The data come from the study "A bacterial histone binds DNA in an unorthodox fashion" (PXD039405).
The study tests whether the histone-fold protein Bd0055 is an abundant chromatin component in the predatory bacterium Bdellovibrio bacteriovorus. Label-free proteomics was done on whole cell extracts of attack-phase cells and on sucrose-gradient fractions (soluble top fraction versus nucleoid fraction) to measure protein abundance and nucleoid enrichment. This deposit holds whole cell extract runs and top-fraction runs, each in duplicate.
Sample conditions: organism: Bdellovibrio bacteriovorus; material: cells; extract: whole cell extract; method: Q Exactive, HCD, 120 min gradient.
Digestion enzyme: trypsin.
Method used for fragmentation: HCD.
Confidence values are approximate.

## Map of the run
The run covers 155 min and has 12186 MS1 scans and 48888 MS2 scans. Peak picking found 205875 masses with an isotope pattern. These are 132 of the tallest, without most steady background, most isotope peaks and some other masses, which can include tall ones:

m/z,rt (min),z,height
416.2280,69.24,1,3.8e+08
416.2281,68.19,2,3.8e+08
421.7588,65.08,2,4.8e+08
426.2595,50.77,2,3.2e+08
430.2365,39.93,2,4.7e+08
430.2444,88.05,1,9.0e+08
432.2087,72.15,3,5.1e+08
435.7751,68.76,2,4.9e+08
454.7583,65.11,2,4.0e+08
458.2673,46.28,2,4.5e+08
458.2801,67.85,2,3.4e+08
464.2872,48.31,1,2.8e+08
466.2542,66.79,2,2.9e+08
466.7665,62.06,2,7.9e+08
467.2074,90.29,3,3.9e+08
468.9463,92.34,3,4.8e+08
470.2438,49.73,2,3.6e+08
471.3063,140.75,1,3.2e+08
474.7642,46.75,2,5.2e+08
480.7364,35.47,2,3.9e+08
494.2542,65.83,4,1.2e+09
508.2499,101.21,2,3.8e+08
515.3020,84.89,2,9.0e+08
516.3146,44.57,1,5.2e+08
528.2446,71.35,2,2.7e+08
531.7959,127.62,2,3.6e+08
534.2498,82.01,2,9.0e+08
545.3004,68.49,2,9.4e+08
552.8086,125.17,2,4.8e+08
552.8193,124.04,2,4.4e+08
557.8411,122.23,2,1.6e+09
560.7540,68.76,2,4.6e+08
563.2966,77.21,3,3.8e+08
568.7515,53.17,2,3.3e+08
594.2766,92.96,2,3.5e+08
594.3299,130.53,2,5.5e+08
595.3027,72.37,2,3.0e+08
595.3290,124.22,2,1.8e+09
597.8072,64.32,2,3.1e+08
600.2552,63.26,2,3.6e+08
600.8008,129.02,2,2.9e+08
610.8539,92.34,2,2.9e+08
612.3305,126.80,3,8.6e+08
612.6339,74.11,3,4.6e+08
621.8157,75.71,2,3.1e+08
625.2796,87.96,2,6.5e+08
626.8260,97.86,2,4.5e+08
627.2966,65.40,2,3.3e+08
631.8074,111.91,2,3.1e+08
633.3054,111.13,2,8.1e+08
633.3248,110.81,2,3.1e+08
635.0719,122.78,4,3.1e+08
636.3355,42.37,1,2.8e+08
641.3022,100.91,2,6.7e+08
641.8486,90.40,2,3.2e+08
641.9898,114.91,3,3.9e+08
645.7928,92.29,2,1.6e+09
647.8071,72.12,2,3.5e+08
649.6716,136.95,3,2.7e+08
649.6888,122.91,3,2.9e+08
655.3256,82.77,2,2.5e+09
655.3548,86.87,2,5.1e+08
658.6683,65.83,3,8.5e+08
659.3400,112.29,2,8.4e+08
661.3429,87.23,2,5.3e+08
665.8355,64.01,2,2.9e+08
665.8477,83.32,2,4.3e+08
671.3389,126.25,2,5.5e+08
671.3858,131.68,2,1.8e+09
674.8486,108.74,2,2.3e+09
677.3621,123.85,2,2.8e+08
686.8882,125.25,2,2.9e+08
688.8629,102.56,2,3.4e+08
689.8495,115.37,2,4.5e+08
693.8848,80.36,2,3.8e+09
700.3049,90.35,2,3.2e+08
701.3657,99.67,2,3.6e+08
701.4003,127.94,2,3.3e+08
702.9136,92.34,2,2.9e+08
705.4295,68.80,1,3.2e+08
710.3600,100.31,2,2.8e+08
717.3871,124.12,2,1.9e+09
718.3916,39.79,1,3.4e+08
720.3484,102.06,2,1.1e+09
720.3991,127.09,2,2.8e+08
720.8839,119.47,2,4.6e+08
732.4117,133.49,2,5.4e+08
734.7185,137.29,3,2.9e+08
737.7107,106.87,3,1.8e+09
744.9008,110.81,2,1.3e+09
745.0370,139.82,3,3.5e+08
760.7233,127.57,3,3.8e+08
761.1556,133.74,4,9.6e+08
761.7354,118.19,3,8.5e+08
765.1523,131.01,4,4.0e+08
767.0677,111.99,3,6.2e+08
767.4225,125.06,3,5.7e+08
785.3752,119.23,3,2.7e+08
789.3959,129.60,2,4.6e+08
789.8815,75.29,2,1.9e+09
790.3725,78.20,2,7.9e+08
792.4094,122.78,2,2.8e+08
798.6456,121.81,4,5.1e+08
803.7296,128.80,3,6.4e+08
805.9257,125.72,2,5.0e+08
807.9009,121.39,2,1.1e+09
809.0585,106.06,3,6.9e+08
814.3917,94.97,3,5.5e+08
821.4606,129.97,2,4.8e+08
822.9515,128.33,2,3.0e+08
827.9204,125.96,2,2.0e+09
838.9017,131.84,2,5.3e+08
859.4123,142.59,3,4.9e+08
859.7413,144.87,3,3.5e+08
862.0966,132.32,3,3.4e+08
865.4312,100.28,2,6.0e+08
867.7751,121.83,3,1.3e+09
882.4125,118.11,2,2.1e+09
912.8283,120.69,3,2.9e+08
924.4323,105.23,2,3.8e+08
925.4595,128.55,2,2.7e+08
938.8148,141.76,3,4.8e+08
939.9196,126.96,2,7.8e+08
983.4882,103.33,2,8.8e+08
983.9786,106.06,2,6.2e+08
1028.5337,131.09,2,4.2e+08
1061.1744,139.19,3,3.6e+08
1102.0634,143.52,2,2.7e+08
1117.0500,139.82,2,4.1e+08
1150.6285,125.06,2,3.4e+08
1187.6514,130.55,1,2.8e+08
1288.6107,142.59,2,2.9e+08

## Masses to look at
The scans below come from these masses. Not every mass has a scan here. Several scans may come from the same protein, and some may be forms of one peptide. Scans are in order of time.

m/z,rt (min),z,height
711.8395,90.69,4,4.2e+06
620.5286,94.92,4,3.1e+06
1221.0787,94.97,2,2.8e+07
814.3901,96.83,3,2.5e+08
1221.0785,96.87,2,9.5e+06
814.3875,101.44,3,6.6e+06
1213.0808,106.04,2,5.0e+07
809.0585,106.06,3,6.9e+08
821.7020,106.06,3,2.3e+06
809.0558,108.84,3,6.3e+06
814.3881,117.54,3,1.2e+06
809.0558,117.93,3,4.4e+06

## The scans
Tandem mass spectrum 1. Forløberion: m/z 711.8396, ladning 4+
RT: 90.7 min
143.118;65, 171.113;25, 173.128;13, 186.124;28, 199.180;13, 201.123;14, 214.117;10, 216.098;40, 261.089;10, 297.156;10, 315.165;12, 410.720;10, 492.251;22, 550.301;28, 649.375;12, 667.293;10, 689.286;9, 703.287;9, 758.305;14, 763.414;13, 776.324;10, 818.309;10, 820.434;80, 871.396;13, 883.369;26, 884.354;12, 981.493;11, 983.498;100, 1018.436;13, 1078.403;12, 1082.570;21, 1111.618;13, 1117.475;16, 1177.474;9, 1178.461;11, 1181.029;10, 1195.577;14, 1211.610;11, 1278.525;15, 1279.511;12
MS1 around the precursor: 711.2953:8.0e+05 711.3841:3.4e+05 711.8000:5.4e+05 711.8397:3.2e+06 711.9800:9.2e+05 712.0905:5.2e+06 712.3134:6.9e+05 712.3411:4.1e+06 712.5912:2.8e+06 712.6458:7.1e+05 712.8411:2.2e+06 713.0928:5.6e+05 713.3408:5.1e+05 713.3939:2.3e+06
Match: GLTNVTVGYHM(ox)SPEMEVYGNVK(cam)MSK
Estimated probability: 20%
Next best: GLTNVTVGYHMSPEM(ox)EVYGNVK(cam)MSK (prob. 15%); GLTNVTVGYHMSPEM(ox)EVYGNVKMSK(cam) (prob. 5%); another sequence or form (prob. 60%)
Protein: Major outer membrane protein (Bd0427, Q6MQN4), if the peptide is right
Labelled peaks (top candidate): y4 at 550.301; y5 at 649.375; y6 at 763.414; y7 at 820.434; y7^2 at 410.720; y8 at 983.498; y8^2 at 492.251; y9 at 1082.570; y10 at 1211.610; b2 at 171.113; a2 at 143.118; int. VT-28 at 173.128; int. NV-28 at 186.124; int. VT at 201.123; int. NV at 214.117; int. TN at 216.098; int. EM at 261.089; int. TNV-18 at 297.156; int. TNV at 315.165

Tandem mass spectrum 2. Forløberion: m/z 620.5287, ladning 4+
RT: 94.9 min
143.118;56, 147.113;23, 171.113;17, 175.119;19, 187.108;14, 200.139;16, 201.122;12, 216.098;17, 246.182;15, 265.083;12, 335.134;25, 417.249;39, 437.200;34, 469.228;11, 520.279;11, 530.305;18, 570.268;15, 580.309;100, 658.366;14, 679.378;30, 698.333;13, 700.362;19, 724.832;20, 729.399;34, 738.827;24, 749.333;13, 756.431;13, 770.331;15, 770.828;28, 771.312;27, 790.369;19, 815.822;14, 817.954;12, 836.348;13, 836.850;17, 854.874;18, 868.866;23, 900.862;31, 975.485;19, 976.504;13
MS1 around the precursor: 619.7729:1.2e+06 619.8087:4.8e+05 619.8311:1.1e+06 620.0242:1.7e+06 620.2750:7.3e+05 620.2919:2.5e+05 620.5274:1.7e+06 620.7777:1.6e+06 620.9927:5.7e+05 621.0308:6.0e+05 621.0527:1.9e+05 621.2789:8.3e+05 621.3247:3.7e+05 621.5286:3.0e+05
Match: GLTNVTVGYHM(ox)SPEMEVYGNVK with a calcium ion in place of two protons (+37.947 Da) (unlocalised)
Estimated probability: 25%
Next best: GLTNVTVGYHMSPEM(ox)EVYGNVK with a calcium ion in place of two protons (+37.947 Da) (unlocalised) (prob. 15%); another sequence or form (prob. 60%)
Protein: Major outer membrane protein (Bd0427, Q6MQN4), if the peptide is right
Labelled peaks (top candidate): y1 at 147.113; y2 at 246.182; y4 at 417.249; y5 at 580.309; y6 at 679.378; y20^3 at 770.331; b2 at 171.113; b14^2 at 770.828; b15^2 at 836.348; b16^2 at 900.862; a2 at 143.118; int. VT at 201.122; int. TN at 216.098; int. YGN at 335.134; b15^2 iso1 at 836.850

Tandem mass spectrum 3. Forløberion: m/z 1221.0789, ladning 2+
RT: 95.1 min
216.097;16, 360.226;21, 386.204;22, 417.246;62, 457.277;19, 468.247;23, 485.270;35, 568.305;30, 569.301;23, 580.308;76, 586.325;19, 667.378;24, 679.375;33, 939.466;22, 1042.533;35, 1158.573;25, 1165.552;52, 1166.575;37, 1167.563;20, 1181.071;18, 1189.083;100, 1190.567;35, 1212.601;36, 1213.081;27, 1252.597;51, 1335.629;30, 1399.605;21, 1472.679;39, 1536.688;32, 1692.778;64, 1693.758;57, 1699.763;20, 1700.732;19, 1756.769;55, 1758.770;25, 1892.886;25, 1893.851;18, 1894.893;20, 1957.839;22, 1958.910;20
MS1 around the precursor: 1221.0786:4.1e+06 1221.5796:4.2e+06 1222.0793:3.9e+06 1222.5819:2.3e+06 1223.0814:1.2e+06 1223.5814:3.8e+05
Match: GLTNVTVGYHM(ox)SPEMEVYGNVK
Estimated probability: 99%
Protein: Major outer membrane protein (Bd0427, Q6MQN4)
Labelled peaks: y3 at 360.226; y4 at 417.246; y5 at 580.308; y6 at 679.375; y8 at 939.466; y10 at 1165.552; y11 at 1252.597; y12 at 1399.605; y13 at 1536.688; y14 at 1699.763; y15 at 1756.769; b4 at 386.204; b5 at 485.270; b6 at 586.325; b10 at 1042.533; y12-64 at 1335.629; y13-64 at 1472.679; y15-64 at 1692.778; y17-64 at 1892.886; b5-17 at 468.247; b6-18 at 568.305; b6-17 at 569.301; b7-18 at 667.378; b12-64 at 1212.601; a5 at 457.277; parent-64^2 at 1189.083; int. TN at 216.097

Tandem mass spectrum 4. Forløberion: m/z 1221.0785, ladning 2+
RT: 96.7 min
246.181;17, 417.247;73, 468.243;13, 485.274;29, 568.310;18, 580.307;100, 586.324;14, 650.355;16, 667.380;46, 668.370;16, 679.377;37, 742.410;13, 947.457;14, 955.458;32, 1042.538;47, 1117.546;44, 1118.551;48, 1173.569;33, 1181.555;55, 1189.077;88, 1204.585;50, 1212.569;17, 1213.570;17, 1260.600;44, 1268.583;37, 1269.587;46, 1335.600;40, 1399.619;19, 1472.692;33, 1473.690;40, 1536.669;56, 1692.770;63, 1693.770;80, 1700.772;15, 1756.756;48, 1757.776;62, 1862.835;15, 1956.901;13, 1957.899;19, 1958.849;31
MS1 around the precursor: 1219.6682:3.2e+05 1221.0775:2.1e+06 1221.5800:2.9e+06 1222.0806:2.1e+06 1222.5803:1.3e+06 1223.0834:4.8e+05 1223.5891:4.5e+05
Same precursor as scan 3, but 2 min later. A modification may sit on another residue here, which would move the fragments between the two sites. Recurring here: scan 3's b6, b10, y4, y5, y6, y12, y13 and y15.
Match: GLTNVTVGYHMSPEM(ox)EVYGNVK
Estimated probability: 99%
Protein: Major outer membrane protein (Bd0427, Q6MQN4)
Labelled peaks: y2 at 246.181; y4 at 417.247; y5 at 580.307; y6 at 679.377; y8 at 955.458; y10 at 1181.555; y11 at 1268.583; y12 at 1399.619; y13 at 1536.669; y15 at 1756.756; y17 at 1956.901; b5 at 485.274; b6 at 586.324; b8 at 742.410; b10 at 1042.538; b11 at 1173.569; b12 at 1260.600; y10-64 at 1117.546; y11-64 at 1204.585; y13-64 at 1472.692; y15-64 at 1692.770; b5-17 at 468.243; b6-18 at 568.310; b7-18 at 667.380; b7-17 at 668.370; parent-64^2 at 1189.077; parent-17^2 at 1212.569; y10-64 iso1 at 1118.551; y11 iso1 at 1269.587; y13-64 iso1 at 1473.690; y15-64 iso1 at 1693.770; y17 iso1 at 1957.899

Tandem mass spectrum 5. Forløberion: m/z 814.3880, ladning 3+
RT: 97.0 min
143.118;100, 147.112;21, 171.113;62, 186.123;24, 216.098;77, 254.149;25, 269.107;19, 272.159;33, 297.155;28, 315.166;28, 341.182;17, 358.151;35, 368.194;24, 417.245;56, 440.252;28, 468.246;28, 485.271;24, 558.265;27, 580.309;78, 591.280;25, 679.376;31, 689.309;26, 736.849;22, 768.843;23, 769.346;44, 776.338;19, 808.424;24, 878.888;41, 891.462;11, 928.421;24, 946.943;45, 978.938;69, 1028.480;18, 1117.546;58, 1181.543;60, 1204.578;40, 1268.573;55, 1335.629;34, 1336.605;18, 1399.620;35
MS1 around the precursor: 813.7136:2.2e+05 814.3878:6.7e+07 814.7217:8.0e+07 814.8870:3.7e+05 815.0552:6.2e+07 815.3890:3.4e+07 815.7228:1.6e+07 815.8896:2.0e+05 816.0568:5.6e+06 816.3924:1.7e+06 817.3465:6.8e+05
The same neutral mass as scan 4, in a different charge state and at about the same time. Shared peaks include that scan's b5, y4, y5, y6, y10, y11 and y12.
Match: GLTNVTVGYHMSPEM(ox)EVYGNVK
Estimated probability: 99%
Protein: Major outer membrane protein (Bd0427, Q6MQN4)
Labelled peaks: y1 at 147.112; y4 at 417.245; y5 at 580.309; y6 at 679.376; y7 at 808.424; y10 at 1181.543; y10^2 at 591.280; y11 at 1268.573; y12 at 1399.620; y13^2 at 768.843; y15^2 at 878.888; y16^2 at 928.421; y17^2 at 978.938; y18^2 at 1028.480; b2 at 171.113; b3 at 272.159; b5 at 485.271; y8-64 at 891.462; y10-64 at 1117.546; y11-64 at 1204.578; y12-64 at 1335.629; y13-64^2 at 736.849; y17-64^2 at 946.943; b3-18 at 254.149; b4-18 at 368.194; b5-17 at 468.246; a2 at 143.118; int. TN at 216.098; int. HM at 269.107; int. TNV-18 at 297.155; int. TNV at 315.166; int. GYH at 358.151

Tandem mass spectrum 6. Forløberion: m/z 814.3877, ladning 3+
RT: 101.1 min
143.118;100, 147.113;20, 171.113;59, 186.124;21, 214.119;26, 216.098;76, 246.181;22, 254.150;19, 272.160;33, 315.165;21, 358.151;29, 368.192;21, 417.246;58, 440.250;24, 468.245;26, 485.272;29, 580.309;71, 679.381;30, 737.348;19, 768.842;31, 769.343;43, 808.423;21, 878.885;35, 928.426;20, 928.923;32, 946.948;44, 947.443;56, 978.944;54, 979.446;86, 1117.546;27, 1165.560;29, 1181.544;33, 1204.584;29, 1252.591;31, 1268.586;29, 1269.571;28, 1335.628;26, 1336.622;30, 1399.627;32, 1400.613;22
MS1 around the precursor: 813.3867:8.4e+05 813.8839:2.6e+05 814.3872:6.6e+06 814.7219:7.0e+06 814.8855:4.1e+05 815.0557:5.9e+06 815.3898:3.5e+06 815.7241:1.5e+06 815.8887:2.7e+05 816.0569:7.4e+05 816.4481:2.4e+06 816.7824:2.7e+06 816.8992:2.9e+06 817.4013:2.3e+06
Same precursor as scan 5, but 4 min later. Recurring here: that scan's y7, y10, y11, y12, y13^2, y15^2, y16^2 and y17^2.
Match: GLTNVTVGYHMSPEM(ox)EVYGNVK
Estimated probability: 60%
Next best: GLTNVTVGYHM(ox)SPEMEVYGNVK (prob. 40%)
Protein: Major outer membrane protein (Bd0427, Q6MQN4)
Labelled peaks (top candidate): y1 at 147.113; y2 at 246.181; y4 at 417.246; y5 at 580.309; y6 at 679.381; y7 at 808.423; y10 at 1181.544; y11 at 1268.586; y12 at 1399.627; y13^2 at 768.842; y15^2 at 878.885; y16^2 at 928.426; y17^2 at 978.944; b2 at 171.113; b3 at 272.160; b5 at 485.272; y10-64 at 1117.546; y11-64 at 1204.584; y12-64 at 1335.628; y17-64^2 at 946.948; b3-18 at 254.150; b4-18 at 368.192; b5-17 at 468.245; a2 at 143.118; int. NV-28 at 186.124; int. NV at 214.119; int. TN at 216.098; int. TNV at 315.165; int. GYH at 358.151; y13^2 iso1 at 769.343; y16^2 iso1 at 928.923; y17-64^2 iso1 at 947.443; y17^2 iso1 at 979.446; y12-64 iso1 at 1336.622

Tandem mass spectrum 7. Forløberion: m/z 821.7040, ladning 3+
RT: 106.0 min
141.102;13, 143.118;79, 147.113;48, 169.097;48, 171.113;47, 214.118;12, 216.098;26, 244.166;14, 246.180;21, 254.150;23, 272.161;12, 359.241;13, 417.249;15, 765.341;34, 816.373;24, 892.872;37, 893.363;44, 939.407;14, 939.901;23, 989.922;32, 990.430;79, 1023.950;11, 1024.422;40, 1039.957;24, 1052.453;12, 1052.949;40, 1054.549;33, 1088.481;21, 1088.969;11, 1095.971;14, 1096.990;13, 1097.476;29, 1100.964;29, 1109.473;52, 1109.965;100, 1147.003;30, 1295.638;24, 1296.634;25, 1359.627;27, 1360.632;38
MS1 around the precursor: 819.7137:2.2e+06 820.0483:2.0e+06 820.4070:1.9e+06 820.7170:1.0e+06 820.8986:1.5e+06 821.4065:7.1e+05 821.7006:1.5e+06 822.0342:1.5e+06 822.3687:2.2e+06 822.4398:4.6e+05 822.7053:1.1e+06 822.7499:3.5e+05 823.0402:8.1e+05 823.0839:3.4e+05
Match: GLTNVTVGYHMSPEMEVYGNVK and a calcium ion in place of two protons (+37.947 Da), position not fixed by the fragments
Estimated probability: 40%
Next best: another sequence or form (prob. 60%)
Protein: Major outer membrane protein (Bd0427, Q6MQN4), if the peptide is right
Labelled peaks: y1 at 147.113; y2 at 246.180; y4 at 417.249; y16^2 at 939.407; y17^2 at 989.922; y20^2 at 1147.003; b2 at 171.113; b3 at 272.161; b16^2 at 892.872; b18^2 at 1023.950; b19^2 at 1052.453; b20^2 at 1109.473; b3-18 at 254.150; b20-17^2 at 1100.964; a2 at 143.118; a3 at 244.166; y16^2 iso1 at 939.901; b20^2 iso1 at 1109.965

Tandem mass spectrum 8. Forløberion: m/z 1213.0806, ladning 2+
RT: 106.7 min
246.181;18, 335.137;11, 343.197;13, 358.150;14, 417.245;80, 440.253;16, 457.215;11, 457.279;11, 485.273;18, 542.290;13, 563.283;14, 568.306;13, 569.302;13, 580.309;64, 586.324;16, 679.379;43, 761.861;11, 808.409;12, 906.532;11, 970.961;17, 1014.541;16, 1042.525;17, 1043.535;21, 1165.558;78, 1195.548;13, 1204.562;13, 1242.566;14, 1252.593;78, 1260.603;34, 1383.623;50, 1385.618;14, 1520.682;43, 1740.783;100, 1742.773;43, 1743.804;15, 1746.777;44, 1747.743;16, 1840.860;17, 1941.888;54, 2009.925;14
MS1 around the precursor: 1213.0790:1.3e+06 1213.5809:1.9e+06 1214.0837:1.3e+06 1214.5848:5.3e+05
Against scan 5, this peptide measures about 16.00 Da lighter. Shared peaks include that scan's b5, y4, y5, y6 and y7. Shifted by that mass, divided by the ion's charge: that scan's y10 to 1165.558, y11 to 1252.593, y12 to 1383.623, y17^2 to 970.961.
Match: GLTNVTVGYHMSPEMEVYGNVK
Estimated probability: 99%
Protein: Major outer membrane protein (Bd0427, Q6MQN4)
Labelled peaks: y2 at 246.181; y4 at 417.245; y5 at 580.309; y6 at 679.379; y7 at 808.409; y10 at 1165.558; y11 at 1252.593; y12 at 1383.623; y13 at 1520.682; y15 at 1740.783; y17^2 at 970.961; b5 at 485.273; b6 at 586.324; b10 at 1042.525; b12 at 1260.603; b16 at 1746.777; y3-17 at 343.197; y5-17 at 563.283; b6-18 at 568.306; b6-17 at 569.302; a5 at 457.279; a10 at 1014.541; parent-17^2 at 1204.562; int. YGN at 335.137; int. GYH at 358.150; b10 iso1 at 1043.535

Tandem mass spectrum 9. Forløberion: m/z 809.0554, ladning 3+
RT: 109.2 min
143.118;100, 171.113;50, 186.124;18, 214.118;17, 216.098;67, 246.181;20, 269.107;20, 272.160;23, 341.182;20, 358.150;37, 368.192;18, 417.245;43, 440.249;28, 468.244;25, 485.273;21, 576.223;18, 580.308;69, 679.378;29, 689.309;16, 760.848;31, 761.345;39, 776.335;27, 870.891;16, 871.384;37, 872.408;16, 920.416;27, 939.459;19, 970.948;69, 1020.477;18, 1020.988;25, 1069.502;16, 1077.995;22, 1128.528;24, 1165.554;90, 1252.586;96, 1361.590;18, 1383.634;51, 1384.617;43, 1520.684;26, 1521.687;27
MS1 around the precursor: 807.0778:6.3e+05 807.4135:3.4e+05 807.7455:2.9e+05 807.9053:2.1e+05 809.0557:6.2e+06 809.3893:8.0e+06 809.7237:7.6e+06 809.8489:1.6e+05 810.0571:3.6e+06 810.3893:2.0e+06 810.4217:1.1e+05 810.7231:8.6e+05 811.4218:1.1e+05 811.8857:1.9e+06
The same neutral mass as scan 8, at another charge, but 3 min later. Recurring here: that scan's y4, y5, y6, y10, y11, y12, y13 and y17^2.
Match: GLTNVTVGYHMSPEMEVYGNVK
Estimated probability: 99%
Protein: Major outer membrane protein (Bd0427, Q6MQN4)
Labelled peaks: y2 at 246.181; y4 at 417.245; y5 at 580.308; y6 at 679.378; y8 at 939.459; y10 at 1165.554; y11 at 1252.586; y12 at 1383.634; y13 at 1520.684; y13^2 at 760.848; y15^2 at 870.891; y16^2 at 920.416; y17^2 at 970.948; y18^2 at 1020.477; b2 at 171.113; b3 at 272.160; b5 at 485.273; b4-18 at 368.192; b5-17 at 468.244; a2 at 143.118; int. NV-28 at 186.124; int. NV at 214.118; int. TN at 216.098; int. HM at 269.107; int. GYH at 358.150; y13^2 iso1 at 761.345; y13 iso1 at 1521.687

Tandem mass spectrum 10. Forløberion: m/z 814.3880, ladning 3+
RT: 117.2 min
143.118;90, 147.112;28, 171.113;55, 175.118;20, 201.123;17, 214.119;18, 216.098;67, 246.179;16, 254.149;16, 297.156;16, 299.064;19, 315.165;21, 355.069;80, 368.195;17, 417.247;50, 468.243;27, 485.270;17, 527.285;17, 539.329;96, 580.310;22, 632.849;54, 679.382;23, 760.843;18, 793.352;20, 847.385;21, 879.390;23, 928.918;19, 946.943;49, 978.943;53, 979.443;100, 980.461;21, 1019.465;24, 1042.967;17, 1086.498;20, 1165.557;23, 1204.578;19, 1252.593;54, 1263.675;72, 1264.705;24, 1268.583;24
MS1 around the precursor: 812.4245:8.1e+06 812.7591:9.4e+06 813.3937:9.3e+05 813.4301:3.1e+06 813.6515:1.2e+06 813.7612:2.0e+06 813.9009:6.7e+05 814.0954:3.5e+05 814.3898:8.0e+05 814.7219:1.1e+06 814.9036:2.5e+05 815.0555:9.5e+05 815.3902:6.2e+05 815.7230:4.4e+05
The same precursor as scan 5, but 20 min later. A modification may sit on another residue here, which would move the fragments between the two sites. Shared peaks include that scan's b2, b5, y1, y4, y5, y6 and y17^2.
Match: GLTNVTVGYHM(ox)SPEMEVYGNVK
Estimated probability: 85%
Next best: another sequence or form (prob. 15%)
Protein: Major outer membrane protein (Bd0427, Q6MQN4)
Labelled peaks: y1 at 147.112; y2 at 246.179; y4 at 417.247; y5 at 580.310; y6 at 679.382; y10 at 1165.557; y11 at 1252.593; y17^2 at 978.943; b2 at 171.113; b5 at 485.270; y17-64^2 at 946.943; y18-18^2 at 1019.465; b3-18 at 254.149; b4-18 at 368.195; b5-17 at 468.243; a2 at 143.118; int. TNV-18 at 297.156; int. TNV at 315.165; y17^2 iso1 at 979.443

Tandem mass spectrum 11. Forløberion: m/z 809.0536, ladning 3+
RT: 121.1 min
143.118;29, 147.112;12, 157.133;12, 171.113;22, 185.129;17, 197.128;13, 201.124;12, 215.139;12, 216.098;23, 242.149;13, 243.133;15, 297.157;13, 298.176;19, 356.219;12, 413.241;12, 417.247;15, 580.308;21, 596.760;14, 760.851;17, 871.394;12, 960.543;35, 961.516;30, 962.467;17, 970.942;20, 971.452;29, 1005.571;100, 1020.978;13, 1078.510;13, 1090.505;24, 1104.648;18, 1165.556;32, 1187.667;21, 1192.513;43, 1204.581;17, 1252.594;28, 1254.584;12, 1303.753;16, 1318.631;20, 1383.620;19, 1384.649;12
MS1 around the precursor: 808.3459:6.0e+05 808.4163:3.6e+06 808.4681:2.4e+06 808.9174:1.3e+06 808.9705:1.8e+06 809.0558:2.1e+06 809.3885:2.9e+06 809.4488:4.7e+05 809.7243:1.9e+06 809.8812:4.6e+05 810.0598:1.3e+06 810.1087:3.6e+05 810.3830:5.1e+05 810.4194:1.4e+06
The same precursor as scan 9, but 12 min later. The peaks in common include that scan's b2, y4, y5, y10, y11, y12, y13^2 and y17^2.
Match: GLTNVTVGYHMSPEMEVYGNVK
Estimated probability: 90%
Protein: Major outer membrane protein (Bd0427, Q6MQN4)
Labelled peaks: y1 at 147.112; y4 at 417.247; y5 at 580.308; y10 at 1165.556; y11 at 1252.594; y12 at 1383.620; y13^2 at 760.851; y17^2 at 970.942; b2 at 171.113; b20^2 at 1090.505; a2 at 143.118; y17^2 iso1 at 971.452

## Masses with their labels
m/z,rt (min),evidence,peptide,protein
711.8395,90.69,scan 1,GLTNVTVGYHM(ox)SPEMEVYGNVK(cam)MSK (only a guess),"Major outer membrane protein (Q6MQN4), if the peptide is right"
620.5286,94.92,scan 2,"GLTNVTVGYHM(ox)SPEMEVYGNVK plus a calcium ion in place of two protons (+37.947 Da), site not determined (only a guess)","Major outer membrane protein (Q6MQN4), if the peptide is right"
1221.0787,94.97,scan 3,GLTNVTVGYHM(ox)SPEMEVYGNVK,Major outer membrane protein (Q6MQN4)
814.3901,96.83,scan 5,GLTNVTVGYHMSPEM(ox)EVYGNVK,Major outer membrane protein (Q6MQN4)
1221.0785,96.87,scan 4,GLTNVTVGYHMSPEM(ox)EVYGNVK,Major outer membrane protein (Q6MQN4)
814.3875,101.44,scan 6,GLTNVTVGYHMSPEM(ox)EVYGNVK (site uncertain),Major outer membrane protein (Q6MQN4)
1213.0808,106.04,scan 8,GLTNVTVGYHMSPEMEVYGNVK,Major outer membrane protein (Q6MQN4)
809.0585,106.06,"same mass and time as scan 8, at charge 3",GLTNVTVGYHMSPEMEVYGNVK,Major outer membrane protein (Q6MQN4)
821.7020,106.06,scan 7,"GLTNVTVGYHMSPEMEVYGNVK, carrying a calcium ion in place of two protons (+37.947 Da) at an undetermined site (only a guess)","Major outer membrane protein (Q6MQN4), if the peptide is right"
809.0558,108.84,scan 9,GLTNVTVGYHMSPEMEVYGNVK,Major outer membrane protein (Q6MQN4)
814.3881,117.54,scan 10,GLTNVTVGYHM(ox)SPEMEVYGNVK,Major outer membrane protein (Q6MQN4)
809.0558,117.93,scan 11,GLTNVTVGYHMSPEMEVYGNVK,Major outer membrane protein (Q6MQN4)